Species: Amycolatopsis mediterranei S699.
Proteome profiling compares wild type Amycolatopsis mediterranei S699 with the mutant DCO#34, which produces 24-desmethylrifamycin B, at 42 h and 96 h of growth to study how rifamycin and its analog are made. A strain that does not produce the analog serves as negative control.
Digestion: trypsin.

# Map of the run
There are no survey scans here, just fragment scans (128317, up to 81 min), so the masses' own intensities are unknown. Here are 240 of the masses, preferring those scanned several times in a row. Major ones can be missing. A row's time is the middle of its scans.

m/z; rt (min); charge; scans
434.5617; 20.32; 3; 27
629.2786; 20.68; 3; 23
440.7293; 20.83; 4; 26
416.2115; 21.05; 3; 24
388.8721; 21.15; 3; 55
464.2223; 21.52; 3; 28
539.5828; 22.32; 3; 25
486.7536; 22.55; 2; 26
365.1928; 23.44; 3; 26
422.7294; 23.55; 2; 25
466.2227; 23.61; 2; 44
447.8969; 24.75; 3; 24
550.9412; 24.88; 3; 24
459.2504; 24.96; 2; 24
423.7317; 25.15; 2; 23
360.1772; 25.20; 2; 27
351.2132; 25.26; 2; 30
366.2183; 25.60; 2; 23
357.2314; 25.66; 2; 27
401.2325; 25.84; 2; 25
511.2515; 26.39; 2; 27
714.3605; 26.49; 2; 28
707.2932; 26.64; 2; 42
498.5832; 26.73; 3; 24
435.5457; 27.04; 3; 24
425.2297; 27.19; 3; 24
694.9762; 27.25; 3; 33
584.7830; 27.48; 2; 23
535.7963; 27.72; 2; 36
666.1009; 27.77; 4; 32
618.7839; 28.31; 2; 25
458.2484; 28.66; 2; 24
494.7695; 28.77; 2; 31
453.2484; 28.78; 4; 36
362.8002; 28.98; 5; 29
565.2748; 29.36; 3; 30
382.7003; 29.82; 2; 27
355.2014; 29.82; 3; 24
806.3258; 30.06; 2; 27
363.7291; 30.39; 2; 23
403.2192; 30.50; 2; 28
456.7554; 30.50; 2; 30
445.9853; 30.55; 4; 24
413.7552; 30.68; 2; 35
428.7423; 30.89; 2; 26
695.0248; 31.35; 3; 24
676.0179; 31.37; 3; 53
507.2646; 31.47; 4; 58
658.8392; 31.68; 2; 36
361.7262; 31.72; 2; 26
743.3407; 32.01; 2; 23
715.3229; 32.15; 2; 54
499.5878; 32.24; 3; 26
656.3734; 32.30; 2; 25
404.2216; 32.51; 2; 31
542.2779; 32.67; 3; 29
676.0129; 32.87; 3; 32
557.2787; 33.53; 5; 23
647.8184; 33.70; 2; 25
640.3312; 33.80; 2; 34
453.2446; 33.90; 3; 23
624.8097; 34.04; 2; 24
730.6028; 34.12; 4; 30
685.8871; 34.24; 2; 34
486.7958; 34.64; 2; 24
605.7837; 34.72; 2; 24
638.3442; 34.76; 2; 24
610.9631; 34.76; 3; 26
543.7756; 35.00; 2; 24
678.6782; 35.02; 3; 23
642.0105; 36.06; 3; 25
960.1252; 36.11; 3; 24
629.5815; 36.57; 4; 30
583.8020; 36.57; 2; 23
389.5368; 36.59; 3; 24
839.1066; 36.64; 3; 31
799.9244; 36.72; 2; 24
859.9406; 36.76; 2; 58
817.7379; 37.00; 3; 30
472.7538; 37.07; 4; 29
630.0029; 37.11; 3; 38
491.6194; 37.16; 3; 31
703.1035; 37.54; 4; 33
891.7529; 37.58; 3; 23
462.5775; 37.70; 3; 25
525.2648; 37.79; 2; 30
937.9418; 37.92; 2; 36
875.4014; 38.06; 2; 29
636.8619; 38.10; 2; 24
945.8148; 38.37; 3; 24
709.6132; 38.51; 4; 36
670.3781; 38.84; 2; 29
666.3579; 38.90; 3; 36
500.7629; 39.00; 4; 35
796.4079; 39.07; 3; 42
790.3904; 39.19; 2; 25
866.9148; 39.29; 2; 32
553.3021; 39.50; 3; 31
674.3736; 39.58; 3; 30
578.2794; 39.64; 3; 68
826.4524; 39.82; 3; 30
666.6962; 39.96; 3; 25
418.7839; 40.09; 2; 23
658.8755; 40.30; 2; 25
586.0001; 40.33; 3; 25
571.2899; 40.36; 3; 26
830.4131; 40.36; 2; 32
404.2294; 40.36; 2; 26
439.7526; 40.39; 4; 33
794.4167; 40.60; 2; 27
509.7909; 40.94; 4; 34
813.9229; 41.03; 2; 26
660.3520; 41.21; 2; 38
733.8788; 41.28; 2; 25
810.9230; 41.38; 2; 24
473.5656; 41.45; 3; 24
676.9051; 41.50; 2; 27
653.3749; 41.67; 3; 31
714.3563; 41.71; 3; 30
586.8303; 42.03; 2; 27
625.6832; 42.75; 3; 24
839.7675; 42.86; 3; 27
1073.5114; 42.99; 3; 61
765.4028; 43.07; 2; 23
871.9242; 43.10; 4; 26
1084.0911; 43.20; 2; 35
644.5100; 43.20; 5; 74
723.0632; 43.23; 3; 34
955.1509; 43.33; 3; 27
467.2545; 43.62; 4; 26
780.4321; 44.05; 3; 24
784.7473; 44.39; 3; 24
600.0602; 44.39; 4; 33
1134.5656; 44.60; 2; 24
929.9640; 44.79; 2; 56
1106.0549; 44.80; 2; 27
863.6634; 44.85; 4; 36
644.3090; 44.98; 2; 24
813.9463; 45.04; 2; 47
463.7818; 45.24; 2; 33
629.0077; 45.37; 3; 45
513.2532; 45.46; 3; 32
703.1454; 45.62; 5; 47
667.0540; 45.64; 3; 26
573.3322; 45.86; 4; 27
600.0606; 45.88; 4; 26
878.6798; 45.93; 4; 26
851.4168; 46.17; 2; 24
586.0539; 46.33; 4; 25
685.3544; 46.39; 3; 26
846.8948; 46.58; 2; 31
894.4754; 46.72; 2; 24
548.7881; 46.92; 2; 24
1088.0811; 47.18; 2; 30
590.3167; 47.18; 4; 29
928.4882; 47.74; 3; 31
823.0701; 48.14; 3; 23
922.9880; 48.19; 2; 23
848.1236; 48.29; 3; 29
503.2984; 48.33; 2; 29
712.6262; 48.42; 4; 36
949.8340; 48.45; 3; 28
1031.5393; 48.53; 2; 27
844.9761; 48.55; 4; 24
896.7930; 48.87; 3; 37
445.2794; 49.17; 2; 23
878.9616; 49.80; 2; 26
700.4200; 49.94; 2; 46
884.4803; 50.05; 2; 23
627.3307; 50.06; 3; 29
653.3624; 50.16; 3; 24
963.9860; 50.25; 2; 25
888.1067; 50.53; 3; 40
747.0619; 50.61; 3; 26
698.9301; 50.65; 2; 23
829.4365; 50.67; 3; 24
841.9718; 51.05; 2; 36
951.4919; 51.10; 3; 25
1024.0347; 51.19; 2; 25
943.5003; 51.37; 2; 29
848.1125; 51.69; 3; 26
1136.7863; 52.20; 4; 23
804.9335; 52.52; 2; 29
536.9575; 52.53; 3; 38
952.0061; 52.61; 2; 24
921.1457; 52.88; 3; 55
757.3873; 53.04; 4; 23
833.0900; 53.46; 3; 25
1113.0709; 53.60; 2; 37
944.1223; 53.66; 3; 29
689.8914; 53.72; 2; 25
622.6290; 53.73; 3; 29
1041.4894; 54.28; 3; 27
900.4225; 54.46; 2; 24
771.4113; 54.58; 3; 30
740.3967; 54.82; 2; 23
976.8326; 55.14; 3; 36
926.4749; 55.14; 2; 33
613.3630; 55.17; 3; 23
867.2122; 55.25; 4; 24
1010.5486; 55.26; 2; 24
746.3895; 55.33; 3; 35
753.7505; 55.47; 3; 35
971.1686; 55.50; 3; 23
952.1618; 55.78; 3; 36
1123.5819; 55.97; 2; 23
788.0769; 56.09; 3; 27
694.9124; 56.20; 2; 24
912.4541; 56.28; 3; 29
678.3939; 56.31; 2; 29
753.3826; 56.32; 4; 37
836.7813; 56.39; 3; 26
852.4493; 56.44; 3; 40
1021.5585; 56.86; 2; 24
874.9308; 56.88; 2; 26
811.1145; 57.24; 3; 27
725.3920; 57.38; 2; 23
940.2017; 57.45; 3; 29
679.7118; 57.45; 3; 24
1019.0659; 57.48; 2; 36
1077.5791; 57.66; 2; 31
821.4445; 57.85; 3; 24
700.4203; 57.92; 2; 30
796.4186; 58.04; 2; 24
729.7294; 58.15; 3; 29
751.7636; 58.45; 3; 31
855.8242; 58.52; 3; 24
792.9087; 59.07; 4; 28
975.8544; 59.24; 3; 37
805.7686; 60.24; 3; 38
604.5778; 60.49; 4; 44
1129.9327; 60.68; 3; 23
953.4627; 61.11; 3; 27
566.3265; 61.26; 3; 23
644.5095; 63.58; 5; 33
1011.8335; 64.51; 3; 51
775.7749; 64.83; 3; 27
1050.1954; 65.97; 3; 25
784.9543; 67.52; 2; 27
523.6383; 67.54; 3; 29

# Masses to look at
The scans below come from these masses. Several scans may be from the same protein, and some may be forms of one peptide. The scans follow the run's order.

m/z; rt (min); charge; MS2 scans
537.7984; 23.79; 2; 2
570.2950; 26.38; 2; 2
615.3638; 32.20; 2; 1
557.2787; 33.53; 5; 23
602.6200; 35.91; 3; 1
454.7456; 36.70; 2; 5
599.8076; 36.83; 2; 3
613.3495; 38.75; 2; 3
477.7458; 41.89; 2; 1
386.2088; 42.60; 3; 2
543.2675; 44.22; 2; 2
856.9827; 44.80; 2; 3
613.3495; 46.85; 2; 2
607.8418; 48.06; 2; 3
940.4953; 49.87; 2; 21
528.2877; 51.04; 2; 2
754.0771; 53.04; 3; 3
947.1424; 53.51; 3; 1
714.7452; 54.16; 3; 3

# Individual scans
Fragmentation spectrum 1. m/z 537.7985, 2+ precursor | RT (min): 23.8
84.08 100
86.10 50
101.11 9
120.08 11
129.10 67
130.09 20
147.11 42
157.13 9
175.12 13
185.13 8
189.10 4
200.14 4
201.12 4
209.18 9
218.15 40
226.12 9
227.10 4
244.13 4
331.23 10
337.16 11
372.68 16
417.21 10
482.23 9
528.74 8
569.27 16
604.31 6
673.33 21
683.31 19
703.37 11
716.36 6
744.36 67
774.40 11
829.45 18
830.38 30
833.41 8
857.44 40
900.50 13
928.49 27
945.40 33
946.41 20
Peptide call: SRAESAAALAK
Chance of being right: 0.90
Peak assignments:
  84.08 K-NH3 immonium
  86.10 L/I immonium
  101.11 K immonium
  129.10 y1-H2O
  130.09 y1-NH3
  147.11 y1
  157.13 int. AL-CO
  185.13 int. AL
  200.14 y2-H2O
  201.12 y2-NH3
  218.15 y2
  331.23 y3
  337.16 b7++
  372.68 b8++
  673.33 b7
  716.36 a8
  744.36 b8
  829.45 a9
  857.44 b9
  928.49 b10
Probably co-isolated: KDFNSYGSR/2 at m/z 537.25, with y1 175.12, b2 244.13, y4 482.23, y5 569.27, y6 683.31, y7 830.38, y8 945.40

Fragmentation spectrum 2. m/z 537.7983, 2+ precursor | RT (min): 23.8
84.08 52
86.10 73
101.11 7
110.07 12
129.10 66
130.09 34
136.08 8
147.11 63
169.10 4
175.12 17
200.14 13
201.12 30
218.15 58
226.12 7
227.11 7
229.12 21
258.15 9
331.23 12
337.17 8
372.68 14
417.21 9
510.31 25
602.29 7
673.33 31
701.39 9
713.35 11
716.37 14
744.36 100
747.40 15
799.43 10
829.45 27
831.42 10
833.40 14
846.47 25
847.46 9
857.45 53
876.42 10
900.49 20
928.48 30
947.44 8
The same precursor as scan 1 and at about the same time. The peaks in common include that scan's b7++, b8, b8++, b9, b10, y1, y2 and y3.
Peptide call: SRAESAAALAK
Chance of being right: 0.99
Peak assignments:
  84.08 K-NH3 immonium
  86.10 L/I immonium
  101.11 K immonium
  129.10 y1-H2O
  130.09 y1-NH3
  147.11 y1
  200.14 y2-H2O
  201.12 y2-NH3
  218.15 y2
  227.11 b2-NH3
  331.23 y3
  337.17 b7++
  372.68 b8++
  602.29 b6
  673.33 b7
  716.37 a8
  744.36 b8
  829.45 a9
  857.45 b9
  900.49 a10
  928.48 b10

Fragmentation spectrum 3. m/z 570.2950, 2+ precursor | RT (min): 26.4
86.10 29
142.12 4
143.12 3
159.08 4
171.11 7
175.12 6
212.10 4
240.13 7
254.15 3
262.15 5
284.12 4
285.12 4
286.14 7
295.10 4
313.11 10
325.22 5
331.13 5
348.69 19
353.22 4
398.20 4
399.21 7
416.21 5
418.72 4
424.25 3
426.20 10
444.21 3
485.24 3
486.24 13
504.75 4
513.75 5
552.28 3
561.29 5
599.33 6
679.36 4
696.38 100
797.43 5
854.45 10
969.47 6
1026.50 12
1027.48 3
Peptide call: LGDGTPLSHSR
Chance of being right: 0.99
Peak assignments:
  86.10 L/I immonium
  143.12 a2
  159.08 int. GT
  171.11 b2
  175.12 y1
  262.15 y2
  286.14 b3
  331.13 int. GDGT
  348.69 y6++
  416.21 a5
  418.72 y8-H2O++
  426.20 b5-H2O
  444.21 b5
  485.24 y9++
  486.24 y4
  504.75 y10-H2O++
  513.75 y10++
  561.29 parent-H2O++
  599.33 y5
  679.36 y6-NH3
  696.38 y6
  797.43 y7
  854.45 y8
  969.47 y9
  1026.50 y10

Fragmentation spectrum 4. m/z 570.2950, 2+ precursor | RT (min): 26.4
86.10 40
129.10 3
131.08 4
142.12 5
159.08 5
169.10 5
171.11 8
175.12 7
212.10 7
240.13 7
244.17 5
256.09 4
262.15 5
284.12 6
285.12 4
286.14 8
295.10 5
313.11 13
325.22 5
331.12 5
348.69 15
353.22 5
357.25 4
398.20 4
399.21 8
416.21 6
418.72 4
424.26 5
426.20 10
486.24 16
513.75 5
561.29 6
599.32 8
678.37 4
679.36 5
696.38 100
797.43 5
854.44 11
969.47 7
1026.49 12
Same precursor as scan 3 and at about the same time. The peaks in common include scan 3's y5, y6, y6++, y7, y8, y9, y10 and y10++.
Peptide call: LGDGTPLSHSR
Chance of being right: 0.99
Peak assignments:
  86.10 L/I immonium
  131.08 int. GT-CO
  159.08 int. GT
  171.11 b2
  175.12 y1
  262.15 y2
  286.14 b3
  331.12 int. GDGT
  348.69 y6++
  399.21 y3
  418.72 y8-H2O++
  426.20 b5-H2O
  486.24 y4
  513.75 y10++
  561.29 parent-H2O++
  599.32 y5
  678.37 y6-H2O
  679.36 y6-NH3
  696.38 y6
  797.43 y7
  854.44 y8
  969.47 y9
  1026.49 y10

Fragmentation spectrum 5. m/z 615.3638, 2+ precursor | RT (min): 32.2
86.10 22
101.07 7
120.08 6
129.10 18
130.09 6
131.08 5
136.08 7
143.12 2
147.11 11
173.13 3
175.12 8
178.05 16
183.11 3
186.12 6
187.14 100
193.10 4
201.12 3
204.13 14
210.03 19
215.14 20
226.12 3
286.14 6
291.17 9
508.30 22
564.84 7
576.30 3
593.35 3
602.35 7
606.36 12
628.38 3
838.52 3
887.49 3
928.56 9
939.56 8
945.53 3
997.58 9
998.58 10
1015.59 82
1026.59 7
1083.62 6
Peptide call: TISGLRPLTSGK
Chance of being right: 0.99
Peak assignments:
  86.10 L/I immonium
  129.10 y1-H2O
  130.09 y1-NH3
  147.11 y1
  173.13 int. IS-CO
  183.11 int. IS-H2O
  186.12 y2-H2O
  187.14 a2
  201.12 int. IS
  204.13 y2
  215.14 b2
  291.17 y3
  508.30 y10++
  564.84 y11++
  602.35 y6
  606.36 parent-H2O++
  628.38 b6
  838.52 b8
  928.56 y9
  939.56 b9
  997.58 y10-H2O
  998.58 y10-H2O 13C
  1015.59 y10
  1026.59 b10
  1083.62 b11

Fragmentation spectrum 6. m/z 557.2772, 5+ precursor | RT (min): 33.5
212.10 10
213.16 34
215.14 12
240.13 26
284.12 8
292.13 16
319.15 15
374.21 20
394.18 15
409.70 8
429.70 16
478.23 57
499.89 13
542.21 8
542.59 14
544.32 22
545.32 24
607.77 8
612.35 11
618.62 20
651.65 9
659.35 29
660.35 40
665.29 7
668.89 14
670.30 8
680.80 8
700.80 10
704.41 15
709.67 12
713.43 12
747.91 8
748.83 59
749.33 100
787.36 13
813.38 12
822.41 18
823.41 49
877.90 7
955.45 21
Peptide call: unknown

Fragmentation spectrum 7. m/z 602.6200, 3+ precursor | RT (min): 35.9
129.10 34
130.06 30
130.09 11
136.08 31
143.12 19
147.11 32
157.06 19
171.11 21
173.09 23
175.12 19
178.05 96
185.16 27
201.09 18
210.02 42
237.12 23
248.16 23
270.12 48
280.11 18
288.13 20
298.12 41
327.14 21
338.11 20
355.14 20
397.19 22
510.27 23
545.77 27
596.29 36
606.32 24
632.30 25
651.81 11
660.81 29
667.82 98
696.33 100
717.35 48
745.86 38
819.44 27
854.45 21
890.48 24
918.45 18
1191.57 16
Peptide call: unknown

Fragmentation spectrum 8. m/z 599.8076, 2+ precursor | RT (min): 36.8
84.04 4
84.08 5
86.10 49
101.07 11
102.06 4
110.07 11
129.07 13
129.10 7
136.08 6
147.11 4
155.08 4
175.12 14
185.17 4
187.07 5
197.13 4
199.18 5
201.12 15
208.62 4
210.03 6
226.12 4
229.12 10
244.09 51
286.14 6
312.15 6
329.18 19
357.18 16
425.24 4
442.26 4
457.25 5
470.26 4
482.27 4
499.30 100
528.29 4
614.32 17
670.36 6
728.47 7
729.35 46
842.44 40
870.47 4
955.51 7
Peptide call: GADLLDDPQVR
Chance of being right: 0.99
Peak assignments:
  84.04 Q-NH3 immonium
  86.10 L/I immonium
  101.07 a2
  129.07 b2
  175.12 y1
  187.07 int. AD
  201.12 int. DL-CO
  226.12 int. PQ
  229.12 int. DL
  244.09 b3
  329.18 a4
  357.18 b4
  442.26 a5
  470.26 b5
  482.27 y4-NH3
  499.30 y4
  614.32 y5
  729.35 y6
  842.44 y7
  955.51 y8

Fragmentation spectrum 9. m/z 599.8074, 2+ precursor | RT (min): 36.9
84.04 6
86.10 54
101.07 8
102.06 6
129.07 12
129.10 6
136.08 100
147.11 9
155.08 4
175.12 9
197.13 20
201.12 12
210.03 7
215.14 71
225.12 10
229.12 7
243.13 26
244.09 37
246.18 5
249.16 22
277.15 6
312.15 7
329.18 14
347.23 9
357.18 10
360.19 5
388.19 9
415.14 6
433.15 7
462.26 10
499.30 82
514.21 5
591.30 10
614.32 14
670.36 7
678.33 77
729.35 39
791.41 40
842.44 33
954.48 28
The same precursor as scan 8 and at about the same time. Recurring here: that scan's b2, b3, b4, y1, y4, y5, y6 and y7.
Peptide call: GADLLDDPQVR
Chance of being right: 0.99
Peak assignments:
  84.04 Q-NH3 immonium
  86.10 L/I immonium
  101.07 a2
  129.07 b2
  175.12 y1
  244.09 b3
  329.18 a4
  357.18 b4
  499.30 y4
  614.32 y5
  729.35 y6
  842.44 y7
Probably co-isolated: ELYLSEDTVK/2 at m/z 598.81, with y1 147.11, b2 243.13, y2 246.18, y3 347.23, y4 462.26, y5 591.30, y6 678.33, y7 791.41, y8 954.48

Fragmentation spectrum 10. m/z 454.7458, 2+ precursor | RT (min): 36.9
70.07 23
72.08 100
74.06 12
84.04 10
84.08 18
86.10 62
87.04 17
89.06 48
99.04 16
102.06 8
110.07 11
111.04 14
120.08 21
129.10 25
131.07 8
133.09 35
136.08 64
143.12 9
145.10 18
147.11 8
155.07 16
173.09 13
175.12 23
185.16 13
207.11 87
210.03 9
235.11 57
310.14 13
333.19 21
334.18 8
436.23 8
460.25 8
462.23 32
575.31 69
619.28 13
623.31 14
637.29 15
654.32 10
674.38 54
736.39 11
Peptide call: AYVLETGR
Chance of being right: 0.99
Peak assignments:
  72.08 V immonium
  74.06 T immonium
  84.04 E-H2O immonium
  86.10 L/I immonium
  102.06 E immonium
  136.08 Y immonium
  175.12 y1
  207.11 a2
  235.11 b2
  333.19 y3
  334.18 b3
  462.23 y4
  575.31 y5
  674.38 y6

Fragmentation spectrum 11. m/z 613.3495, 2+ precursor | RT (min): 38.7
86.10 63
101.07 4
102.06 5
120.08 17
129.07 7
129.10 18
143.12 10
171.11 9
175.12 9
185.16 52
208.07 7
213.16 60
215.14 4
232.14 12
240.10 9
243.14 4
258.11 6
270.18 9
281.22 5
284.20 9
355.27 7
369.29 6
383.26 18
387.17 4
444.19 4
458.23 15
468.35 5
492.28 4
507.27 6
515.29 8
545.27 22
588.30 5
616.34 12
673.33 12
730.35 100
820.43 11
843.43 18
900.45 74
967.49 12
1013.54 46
Peptide call: VLLGIGQSPEGR
Chance of being right: 0.99
Peak assignments:
  86.10 L/I immonium
  101.07 Q immonium
  102.06 E immonium
  143.12 int. LG-CO
  171.11 int. LG
  175.12 y1
  185.16 a2
  213.16 b2
  232.14 y2
  284.20 int. LLG
  355.27 a4
  383.26 b4
  458.23 y4
  507.27 y10++
  545.27 y5
  673.33 y6
  730.35 y7
  843.43 y8
  900.45 y9
  1013.54 y10

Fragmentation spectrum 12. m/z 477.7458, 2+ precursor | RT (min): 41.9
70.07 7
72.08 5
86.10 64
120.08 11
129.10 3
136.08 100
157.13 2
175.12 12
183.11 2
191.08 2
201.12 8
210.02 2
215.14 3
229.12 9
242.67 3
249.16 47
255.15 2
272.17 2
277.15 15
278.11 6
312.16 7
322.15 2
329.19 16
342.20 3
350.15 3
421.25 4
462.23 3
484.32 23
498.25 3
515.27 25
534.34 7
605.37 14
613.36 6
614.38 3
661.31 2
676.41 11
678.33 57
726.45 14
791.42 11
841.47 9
Peptide call: YLYWGPR
Chance of being right: 0.99
Peak assignments:
  70.07 P immonium
  86.10 L/I immonium
  136.08 Y immonium
  175.12 y1
  249.16 a2
  255.15 y2-NH3
  272.17 y2
  277.15 b2
  312.16 y3-NH3
  322.15 int. YW-CO
  329.19 y3
  350.15 int. YW
  498.25 y4-NH3
  515.27 y4
  661.31 y5-NH3
  678.33 y5
  791.42 y6
Probably co-isolated: IDLEPIVR/2 at m/z 477.78, with b2 229.12, b3 342.20, y4 484.32, y5 613.36, y6 726.45, y7 841.47

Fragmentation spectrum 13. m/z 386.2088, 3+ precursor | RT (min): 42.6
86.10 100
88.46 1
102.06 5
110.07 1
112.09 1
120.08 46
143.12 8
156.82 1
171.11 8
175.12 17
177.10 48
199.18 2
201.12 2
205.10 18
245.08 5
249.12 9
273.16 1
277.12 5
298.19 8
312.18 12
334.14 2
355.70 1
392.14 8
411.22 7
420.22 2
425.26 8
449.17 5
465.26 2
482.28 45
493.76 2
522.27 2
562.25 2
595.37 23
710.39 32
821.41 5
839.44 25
Peptide call: LGFEDLGLHR
Chance of being right: 0.99
Peak assignments:
  86.10 L/I immonium
  102.06 E immonium
  110.07 H immonium
  112.09 R-NH3 immonium
  120.08 F immonium
  143.12 a2
  171.11 b2
  175.12 y1
  177.10 int. GF-CO
  205.10 int. GF
  245.08 int. ED
  249.12 int. FE-CO
  277.12 int. FE
  298.19 y5++
  312.18 y2
  334.14 int. GFE
  355.70 y6++
  392.14 int. FED
  411.22 y7-H2O++
  420.22 y7++
  425.26 y3
  449.17 int. GFED
  465.26 y4-NH3
  482.28 y4
  493.76 y8++
  522.27 y9++
  562.25 b5
  595.37 y5
  710.39 y6
  821.41 y7-H2O
  839.44 y7

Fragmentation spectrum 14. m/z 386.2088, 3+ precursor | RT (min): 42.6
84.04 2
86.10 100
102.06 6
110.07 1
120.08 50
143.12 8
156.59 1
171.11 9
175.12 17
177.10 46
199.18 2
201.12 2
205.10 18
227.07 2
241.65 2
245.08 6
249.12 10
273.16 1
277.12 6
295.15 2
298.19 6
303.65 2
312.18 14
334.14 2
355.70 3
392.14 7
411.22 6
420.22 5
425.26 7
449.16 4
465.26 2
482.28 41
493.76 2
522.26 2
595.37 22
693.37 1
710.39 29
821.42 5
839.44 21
The same precursor as scan 13 and at about the same time. Shared peaks include scan 13's y5, y5++, y6, y6++, y7, y7++, y8++ and y9++.
Peptide call: LGFEDLGLHR
Chance of being right: 0.99
Peak assignments:
  84.04 E-H2O immonium
  86.10 L/I immonium
  102.06 E immonium
  110.07 H immonium
  120.08 F immonium
  143.12 a2
  156.59 y2++
  171.11 b2
  175.12 y1
  177.10 int. GF-CO
  205.10 int. GF
  227.07 int. ED-H2O
  241.65 y4++
  245.08 int. ED
  249.12 int. FE-CO
  277.12 int. FE
  295.15 y2-NH3
  298.19 y5++
  312.18 y2
  334.14 int. GFE
  355.70 y6++
  392.14 int. FED
  411.22 y7-H2O++
  420.22 y7++
  425.26 y3
  449.16 int. GFED
  465.26 y4-NH3
  482.28 y4
  493.76 y8++
  522.26 y9++
  595.37 y5
  693.37 y6-NH3
  710.39 y6
  821.42 y7-H2O
  839.44 y7

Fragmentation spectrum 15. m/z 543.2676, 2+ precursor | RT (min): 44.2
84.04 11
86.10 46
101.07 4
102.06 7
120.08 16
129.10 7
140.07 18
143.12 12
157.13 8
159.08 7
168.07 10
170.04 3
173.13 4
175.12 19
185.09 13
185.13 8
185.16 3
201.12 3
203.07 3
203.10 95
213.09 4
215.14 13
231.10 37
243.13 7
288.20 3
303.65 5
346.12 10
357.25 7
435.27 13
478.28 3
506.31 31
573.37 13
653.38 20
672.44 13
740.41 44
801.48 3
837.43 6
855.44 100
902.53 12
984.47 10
Peptide call: TEDSFAFLR
Chance of being right: 0.99
Peak assignments:
  84.04 E-H2O immonium
  86.10 L/I immonium
  102.06 E immonium
  120.08 F immonium
  175.12 y1
  203.10 a2
  213.09 b2-H2O
  231.10 b2
  288.20 y2
  346.12 b3
  435.27 y3
  506.31 y4
  653.38 y5
  740.41 y6
  837.43 y7-H2O
  855.44 y7
Probably co-isolated: LATEVATLLR/2 at m/z 543.83, with b2 185.13, y5 573.37, y6 672.44, y7 801.48, y8 902.53

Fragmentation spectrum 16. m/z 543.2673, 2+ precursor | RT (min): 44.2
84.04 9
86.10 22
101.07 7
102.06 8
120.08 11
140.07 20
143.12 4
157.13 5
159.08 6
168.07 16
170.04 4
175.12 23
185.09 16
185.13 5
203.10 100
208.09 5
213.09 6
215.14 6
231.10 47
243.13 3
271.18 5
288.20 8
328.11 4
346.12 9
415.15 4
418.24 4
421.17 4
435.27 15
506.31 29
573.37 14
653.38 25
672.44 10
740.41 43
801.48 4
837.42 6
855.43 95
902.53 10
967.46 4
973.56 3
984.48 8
The same precursor as scan 15 and at about the same time. The peaks in common include that scan's b3, y1, y2, y3, y4, y5, y6 and y7.
Peptide call: TEDSFAFLR
Chance of being right: 0.99
Peak assignments:
  84.04 E-H2O immonium
  86.10 L/I immonium
  102.06 E immonium
  120.08 F immonium
  175.12 y1
  203.10 a2
  213.09 b2-H2O
  231.10 b2
  271.18 y2-NH3
  288.20 y2
  328.11 b3-H2O
  346.12 b3
  418.24 y3-NH3
  421.17 int. DSFA
  435.27 y3
  506.31 y4
  653.38 y5
  740.41 y6
  837.42 y7-H2O
  855.43 y7
  984.48 y8
Probably co-isolated: LATEVATLLR/2 at m/z 543.83, with b2 185.13, y5 573.37, y6 672.44, y7 801.48, y8 902.53, y9 973.56

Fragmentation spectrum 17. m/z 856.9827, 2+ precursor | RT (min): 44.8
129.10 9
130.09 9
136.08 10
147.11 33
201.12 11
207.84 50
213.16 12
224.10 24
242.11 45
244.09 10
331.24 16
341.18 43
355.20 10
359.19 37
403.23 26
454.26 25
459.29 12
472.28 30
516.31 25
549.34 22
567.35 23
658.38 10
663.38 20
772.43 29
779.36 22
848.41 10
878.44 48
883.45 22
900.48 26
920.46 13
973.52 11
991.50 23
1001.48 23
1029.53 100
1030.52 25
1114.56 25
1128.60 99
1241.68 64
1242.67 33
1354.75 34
Peptide call: GTTVLLVEQNAQQALK
Chance of being right: 0.99
Peak assignments:
  129.10 y1-H2O
  130.09 y1-NH3
  147.11 y1
  201.12 int. TV
  213.16 int. VL
  242.11 b3-H2O
  331.24 y3
  341.18 b4-H2O
  359.19 b4
  454.26 b5-H2O
  459.29 y4
  472.28 b5
  567.35 b6-H2O
  658.38 y6
  772.43 y7
  883.45 y8-NH3
  900.48 y8
  1029.53 y9
  1128.60 y10
  1241.68 y11
  1354.75 y12

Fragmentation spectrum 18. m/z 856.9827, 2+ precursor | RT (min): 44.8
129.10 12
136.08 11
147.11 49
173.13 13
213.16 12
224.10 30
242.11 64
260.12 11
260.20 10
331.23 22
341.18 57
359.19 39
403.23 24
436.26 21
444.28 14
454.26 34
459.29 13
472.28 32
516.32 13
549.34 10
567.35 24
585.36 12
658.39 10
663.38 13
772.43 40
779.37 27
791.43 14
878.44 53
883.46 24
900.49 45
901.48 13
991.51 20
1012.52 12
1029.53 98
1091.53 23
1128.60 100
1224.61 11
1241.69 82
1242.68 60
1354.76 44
The same precursor as scan 17 and at about the same time. The peaks in common include that scan's y3, y4, y6, y7, y8, y9, y10 and y11.
Peptide call: GTTVLLVEQNAQQALK
Chance of being right: 0.99
Peak assignments:
  129.10 y1-H2O
  147.11 y1
  213.16 int. VL
  242.11 b3-H2O
  260.12 b3
  260.20 y2
  331.23 y3
  341.18 b4-H2O
  359.19 b4
  444.28 a5
  454.26 b5-H2O
  459.29 y4
  472.28 b5
  567.35 b6-H2O
  585.36 b6
  658.39 y6
  772.43 y7
  883.46 y8-NH3
  900.49 y8
  1029.53 y9
  1128.60 y10
  1241.69 y11

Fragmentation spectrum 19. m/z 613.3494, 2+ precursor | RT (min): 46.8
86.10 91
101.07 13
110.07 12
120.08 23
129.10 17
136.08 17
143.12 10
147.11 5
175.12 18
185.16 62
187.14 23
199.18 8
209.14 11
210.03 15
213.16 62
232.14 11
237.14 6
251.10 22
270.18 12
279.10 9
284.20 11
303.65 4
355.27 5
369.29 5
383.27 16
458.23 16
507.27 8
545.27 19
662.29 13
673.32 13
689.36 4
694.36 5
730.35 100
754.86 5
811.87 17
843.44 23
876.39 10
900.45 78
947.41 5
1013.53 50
The same precursor as scan 11, but 8 min later. Recurring here: that scan's y4, y5, y6, y7, y8, y9, y10 and y10++.
Peptide call: VLLGIGQSPEGR
Chance of being right: 0.99
Peak assignments:
  86.10 L/I immonium
  101.07 Q immonium
  175.12 y1
  185.16 a2
  213.16 b2
  232.14 y2
  284.20 int. LLG
  355.27 a4
  383.27 b4
  458.23 y4
  507.27 y10++
  545.27 y5
  673.32 y6
  730.35 y7
  843.44 y8
  900.45 y9
  1013.53 y10

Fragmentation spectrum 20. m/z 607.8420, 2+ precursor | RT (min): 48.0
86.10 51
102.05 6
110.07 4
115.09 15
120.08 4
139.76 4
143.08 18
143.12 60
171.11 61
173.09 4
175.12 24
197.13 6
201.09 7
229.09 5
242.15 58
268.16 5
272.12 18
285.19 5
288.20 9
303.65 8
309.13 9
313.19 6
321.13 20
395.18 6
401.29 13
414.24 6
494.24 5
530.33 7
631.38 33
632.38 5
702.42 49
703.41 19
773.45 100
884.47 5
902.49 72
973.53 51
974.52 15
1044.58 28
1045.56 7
Peptide call: GLAAEAATELLR
Chance of being right: 0.99
Peak assignments:
  86.10 L/I immonium
  102.05 E immonium
  115.09 int. AA-CO
  143.08 int. AA
  143.12 a2
  171.11 b2
  173.09 int. AT
  175.12 y1
  201.09 int. AE
  242.15 b3
  272.12 int. AAE
  285.19 a4
  288.20 y2
  313.19 b4
  401.29 y3
  530.33 y4
  631.38 y5
  702.42 y6
  773.45 y7
  902.49 y8
  973.53 y9
  1044.58 y10

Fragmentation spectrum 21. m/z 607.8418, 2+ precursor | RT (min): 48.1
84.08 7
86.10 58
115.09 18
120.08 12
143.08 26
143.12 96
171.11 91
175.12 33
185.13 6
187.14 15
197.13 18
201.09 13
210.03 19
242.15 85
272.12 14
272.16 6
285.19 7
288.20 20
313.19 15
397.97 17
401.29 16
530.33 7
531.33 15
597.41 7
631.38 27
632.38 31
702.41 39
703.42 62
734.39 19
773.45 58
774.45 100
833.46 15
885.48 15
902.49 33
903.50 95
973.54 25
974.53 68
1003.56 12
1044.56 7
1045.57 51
The same precursor as scan 20 and at about the same time. The peaks in common include that scan's y2, y3, y4, y5, y6, y7, y8 and y10.
Peptide call: GLAAEAATELLR
Chance of being right: 0.99
Peak assignments:
  86.10 L/I immonium
  115.09 int. AA-CO
  143.08 int. AA
  143.12 a2
  171.11 b2
  175.12 y1
  185.13 int. LA
  201.09 int. AE
  242.15 b3
  272.12 int. AAE
  285.19 a4
  288.20 y2
  313.19 b4
  401.29 y3
  530.33 y4
  631.38 y5
  702.41 y6
  773.45 y7
  902.49 y8
  1044.56 y10

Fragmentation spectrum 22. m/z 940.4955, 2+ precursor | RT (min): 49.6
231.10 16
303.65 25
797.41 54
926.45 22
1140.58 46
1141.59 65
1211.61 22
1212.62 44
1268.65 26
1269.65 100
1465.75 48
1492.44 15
Peptide call: LASSGPVGATLEGLTSTYR
Chance of being right: 0.90
Peak assignments:
  797.41 y7
  926.45 y8
  1140.58 b13
  1141.59 b13 13C
  1211.61 y11
  1268.65 y12

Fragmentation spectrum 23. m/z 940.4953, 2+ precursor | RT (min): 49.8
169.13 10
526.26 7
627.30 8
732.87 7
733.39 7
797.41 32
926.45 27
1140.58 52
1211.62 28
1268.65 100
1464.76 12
Same precursor as scan 22 and at about the same time. Shared peaks include scan 22's b13, y7, y8, y11 and y12.
Peptide call: LASSGPVGATLEGLTSTYR
Chance of being right: 0.90
Peak assignments:
  526.26 y4
  627.30 y5
  732.87 y14++
  797.41 y7
  926.45 y8
  1140.58 b13
  1211.62 y11
  1268.65 y12
  1464.76 y14

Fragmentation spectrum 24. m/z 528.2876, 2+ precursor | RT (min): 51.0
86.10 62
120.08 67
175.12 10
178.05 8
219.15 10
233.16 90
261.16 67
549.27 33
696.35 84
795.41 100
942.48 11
Peptide call: LFVFSTWR
Chance of being right: 0.99
Peak assignments:
  86.10 L/I immonium
  120.08 F immonium
  175.12 y1
  233.16 a2
  261.16 b2
  549.27 y4
  696.35 y5
  795.41 y6
  942.48 y7

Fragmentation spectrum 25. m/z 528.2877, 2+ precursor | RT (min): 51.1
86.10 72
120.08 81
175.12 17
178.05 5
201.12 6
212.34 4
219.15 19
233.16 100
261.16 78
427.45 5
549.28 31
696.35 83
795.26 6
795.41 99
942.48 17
The same precursor as scan 24 and at about the same time. Shared peaks include scan 24's b2, y1, y4, y5, y6 and y7.
Peptide call: LFVFSTWR
Chance of being right: 0.99
Peak assignments:
  86.10 L/I immonium
  120.08 F immonium
  175.12 y1
  233.16 a2
  261.16 b2
  549.28 y4
  696.35 y5
  795.41 y6
  942.48 y7

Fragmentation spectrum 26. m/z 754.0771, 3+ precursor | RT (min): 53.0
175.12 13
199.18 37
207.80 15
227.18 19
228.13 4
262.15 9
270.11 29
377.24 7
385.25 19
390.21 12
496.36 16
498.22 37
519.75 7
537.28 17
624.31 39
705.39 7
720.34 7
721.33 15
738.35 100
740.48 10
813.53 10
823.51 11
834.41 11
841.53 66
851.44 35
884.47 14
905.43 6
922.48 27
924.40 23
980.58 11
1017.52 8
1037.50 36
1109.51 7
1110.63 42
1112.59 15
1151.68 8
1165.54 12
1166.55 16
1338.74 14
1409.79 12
Peptide call: LILRPFTPGDLDALNSFQSR
Chance of being right: 0.99
Peak assignments:
  175.12 y1
  199.18 a2
  227.18 b2
  228.13 int. LN
  262.15 y2
  270.11 int. PGD
  390.21 y3
  496.36 b4
  498.22 int. PGDLD
  537.28 y4
  624.31 y5
  705.39 b13++
  720.34 y6-H2O
  721.33 y6-NH3
  738.35 y6
  740.48 b6
  823.51 b7-H2O
  834.41 y15++
  841.53 b7
  851.44 y7
  922.48 y8
  1017.52 y18++
  1037.50 y9
  1110.63 b10
  1338.74 b12
  1409.79 b13

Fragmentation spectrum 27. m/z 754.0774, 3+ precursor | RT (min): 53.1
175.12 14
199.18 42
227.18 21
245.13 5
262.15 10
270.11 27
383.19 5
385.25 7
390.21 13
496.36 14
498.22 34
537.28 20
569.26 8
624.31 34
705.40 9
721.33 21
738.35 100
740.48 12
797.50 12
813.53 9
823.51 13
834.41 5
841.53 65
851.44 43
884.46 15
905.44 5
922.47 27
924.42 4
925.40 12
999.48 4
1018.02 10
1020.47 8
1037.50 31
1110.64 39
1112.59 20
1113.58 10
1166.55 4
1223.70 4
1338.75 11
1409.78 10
Same precursor as scan 26 and at about the same time. The peaks in common include scan 26's y3, y4, y5, y6, y7, y8, y9 and y15++.
Peptide call: LILRPFTPGDLDALNSFQSR
Chance of being right: 0.99
Peak assignments:
  175.12 y1
  199.18 a2
  227.18 b2
  245.13 y2-NH3
  262.15 y2
  270.11 int. PGD
  383.19 int. PGDL
  390.21 y3
  496.36 b4
  498.22 int. PGDLD
  537.28 y4
  569.26 int. PGDLDA
  624.31 y5
  705.40 b13++
  721.33 y6-NH3
  738.35 y6
  740.48 b6
  823.51 b7-H2O
  834.41 y15++
  841.53 b7
  851.44 y7
  905.44 y8-NH3
  922.47 y8
  1020.47 y9-NH3
  1037.50 y9
  1110.64 b10
  1223.70 b11
  1338.75 b12
  1409.78 b13

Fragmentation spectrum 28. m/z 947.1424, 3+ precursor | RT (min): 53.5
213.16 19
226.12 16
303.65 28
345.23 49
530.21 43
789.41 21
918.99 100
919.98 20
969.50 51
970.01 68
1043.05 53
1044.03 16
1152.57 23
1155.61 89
Peptide call: LGEDDPQFTPGRPIEVALDTDLDGLR
Chance of being right: 0.60
Peak assignments:
  226.12 int. PQ
  345.23 y3
  530.21 b5
  789.41 y7
  918.99 y17++
  969.50 y18++
  970.01 y18++ 13C
  1043.05 y19++
  1155.61 y21++

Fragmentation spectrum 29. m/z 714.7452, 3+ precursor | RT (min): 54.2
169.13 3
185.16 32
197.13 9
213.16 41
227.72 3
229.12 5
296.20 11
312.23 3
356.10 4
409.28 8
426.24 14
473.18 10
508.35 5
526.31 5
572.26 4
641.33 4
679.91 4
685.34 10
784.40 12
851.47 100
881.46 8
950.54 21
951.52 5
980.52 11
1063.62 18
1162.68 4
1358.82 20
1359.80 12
Peptide call: VLVEEDVPVVLVPLDLTHR
Chance of being right: 0.99
Peak assignments:
  169.13 int. VP-CO
  185.16 a2
  197.13 int. VP
  213.16 b2
  229.12 int. VE
  296.20 int. VPV
  312.23 b3
  409.28 int. PVVL
  426.24 y7++
  473.18 int. VEED
  508.35 int. PVVLV
  526.31 y4
  641.33 y5
  679.91 y12++
  685.34 b6
  784.40 b7
  851.47 y7
  881.46 b8
  950.54 y8
  980.52 b9
  1063.62 y9
  1162.68 y10
  1358.82 y12

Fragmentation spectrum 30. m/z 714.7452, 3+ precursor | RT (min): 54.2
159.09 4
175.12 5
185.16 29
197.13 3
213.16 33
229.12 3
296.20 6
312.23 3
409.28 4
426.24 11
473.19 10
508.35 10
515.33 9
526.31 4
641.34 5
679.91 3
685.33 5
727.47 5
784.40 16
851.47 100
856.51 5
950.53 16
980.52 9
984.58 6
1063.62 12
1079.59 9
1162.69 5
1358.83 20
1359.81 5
The same precursor as scan 29 and at about the same time. Recurring here: that scan's y5, y7, y7++, y8, y9, y10, y12 and y12++.
Peptide call: VLVEEDVPVVLVPLDLTHR
Chance of being right: 0.99
Peak assignments:
  175.12 y1
  185.16 a2
  197.13 int. VP
  213.16 b2
  229.12 int. VE
  296.20 int. VPV
  312.23 b3
  409.28 int. PVVL
  426.24 y7++
  473.19 int. VEED
  508.35 int. PVVLV
  526.31 y4
  641.34 y5
  679.91 y12++
  685.33 b6
  784.40 b7
  851.47 y7
  950.53 y8
  980.52 b9
  1063.62 y9
  1079.59 b10
  1162.69 y10
  1358.83 y12

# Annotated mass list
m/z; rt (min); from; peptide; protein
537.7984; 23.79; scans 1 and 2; SRAESAAALAK; Acetyltransferase (A0A9R0P223)
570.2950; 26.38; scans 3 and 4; LGDGTPLSHSR; Phenylacetic acid degradation protein PaaC (A0A9R0NT28)
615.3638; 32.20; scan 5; TISGLRPLTSGK; Branched-chain amino acid ABC transporter ATPase (A0A9R0UBJ7)
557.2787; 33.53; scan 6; no label; -
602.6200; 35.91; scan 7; no label; -
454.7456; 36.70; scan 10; AYVLETGR; Branched-chain amino acid ABC transporter ATPase (A0A9R0UBJ7)
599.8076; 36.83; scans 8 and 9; GADLLDDPQVR; Branched-chain amino acid ABC transporter ATPase (A0A9R0UBJ7)
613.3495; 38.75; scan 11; VLLGIGQSPEGR; Branched-chain amino acid ABC transporter ATPase (A0A9R0UBJ7)
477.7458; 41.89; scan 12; YLYWGPR; Acetyltransferase (A0A9R0P223)
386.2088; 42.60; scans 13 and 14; LGFEDLGLHR; Acetyltransferase (A0A9R0P223)
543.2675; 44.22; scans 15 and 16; TEDSFAFLR; Phenylacetic acid degradation protein PaaC (A0A9R0NT28)
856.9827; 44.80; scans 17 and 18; GTTVLLVEQNAQQALK; Branched-chain amino acid ABC transporter ATPase (A0A9R0UBJ7)
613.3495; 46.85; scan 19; VLLGIGQSPEGR; Branched-chain amino acid ABC transporter ATPase (A0A9R0UBJ7)
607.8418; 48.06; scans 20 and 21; GLAAEAATELLR; Acetyltransferase (A0A9R0P223)
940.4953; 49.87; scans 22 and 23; LASSGPVGATLEGLTSTYR; Purine nucleosidase (A0A9R0NT34)
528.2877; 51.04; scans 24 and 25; LFVFSTWR; Phenylacetic acid degradation protein PaaC (A0A9R0NT28)
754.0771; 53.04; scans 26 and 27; LILRPFTPGDLDALNSFQSR; Acetyltransferase (A0A9R0P223)
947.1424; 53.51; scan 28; LGEDDPQFTPGRPIEVALDTDLDGLR (uncertain); Purine nucleosidase (A0A9R0NT34), if the peptide is right
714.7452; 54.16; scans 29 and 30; VLVEEDVPVVLVPLDLTHR; Purine nucleosidase (A0A9R0NT34)

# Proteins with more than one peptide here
- Scans 1, 2, 12, 13, 14, 20, 21, 26 and 27: 5 peptides of Acetyltransferase (RAM_32190, A0A9R0P223). These scans cover residues 13-32, 38-55 and 111-132 of its 186 residues.
- Scans 3, 4, 15, 16, 24 and 25: 3 peptides of Phenylacetic acid degradation protein PaaC (RAM_07955, A0A9R0NT28). These scans cover residues 105-113, 138-145 and 185-195 of its 285 residues.
- Scans 5, 8, 9, 10, 11, 17, 18 and 19: 5 peptides of Branched-chain amino acid ABC transporter ATPase (RAM_31500, A0A9R0UBJ7). These scans cover residues 47-58, 75-86, 183-198, 203-210 and 217-227 of its 237 residues.
- Scans 22, 23, 29 and 30: 2 peptides of Purine nucleosidase (RAM_08280, A0A9R0NT34). These scans cover residues 180-198 and 209-227 of its 320 residues. Scan 28 may belong here too.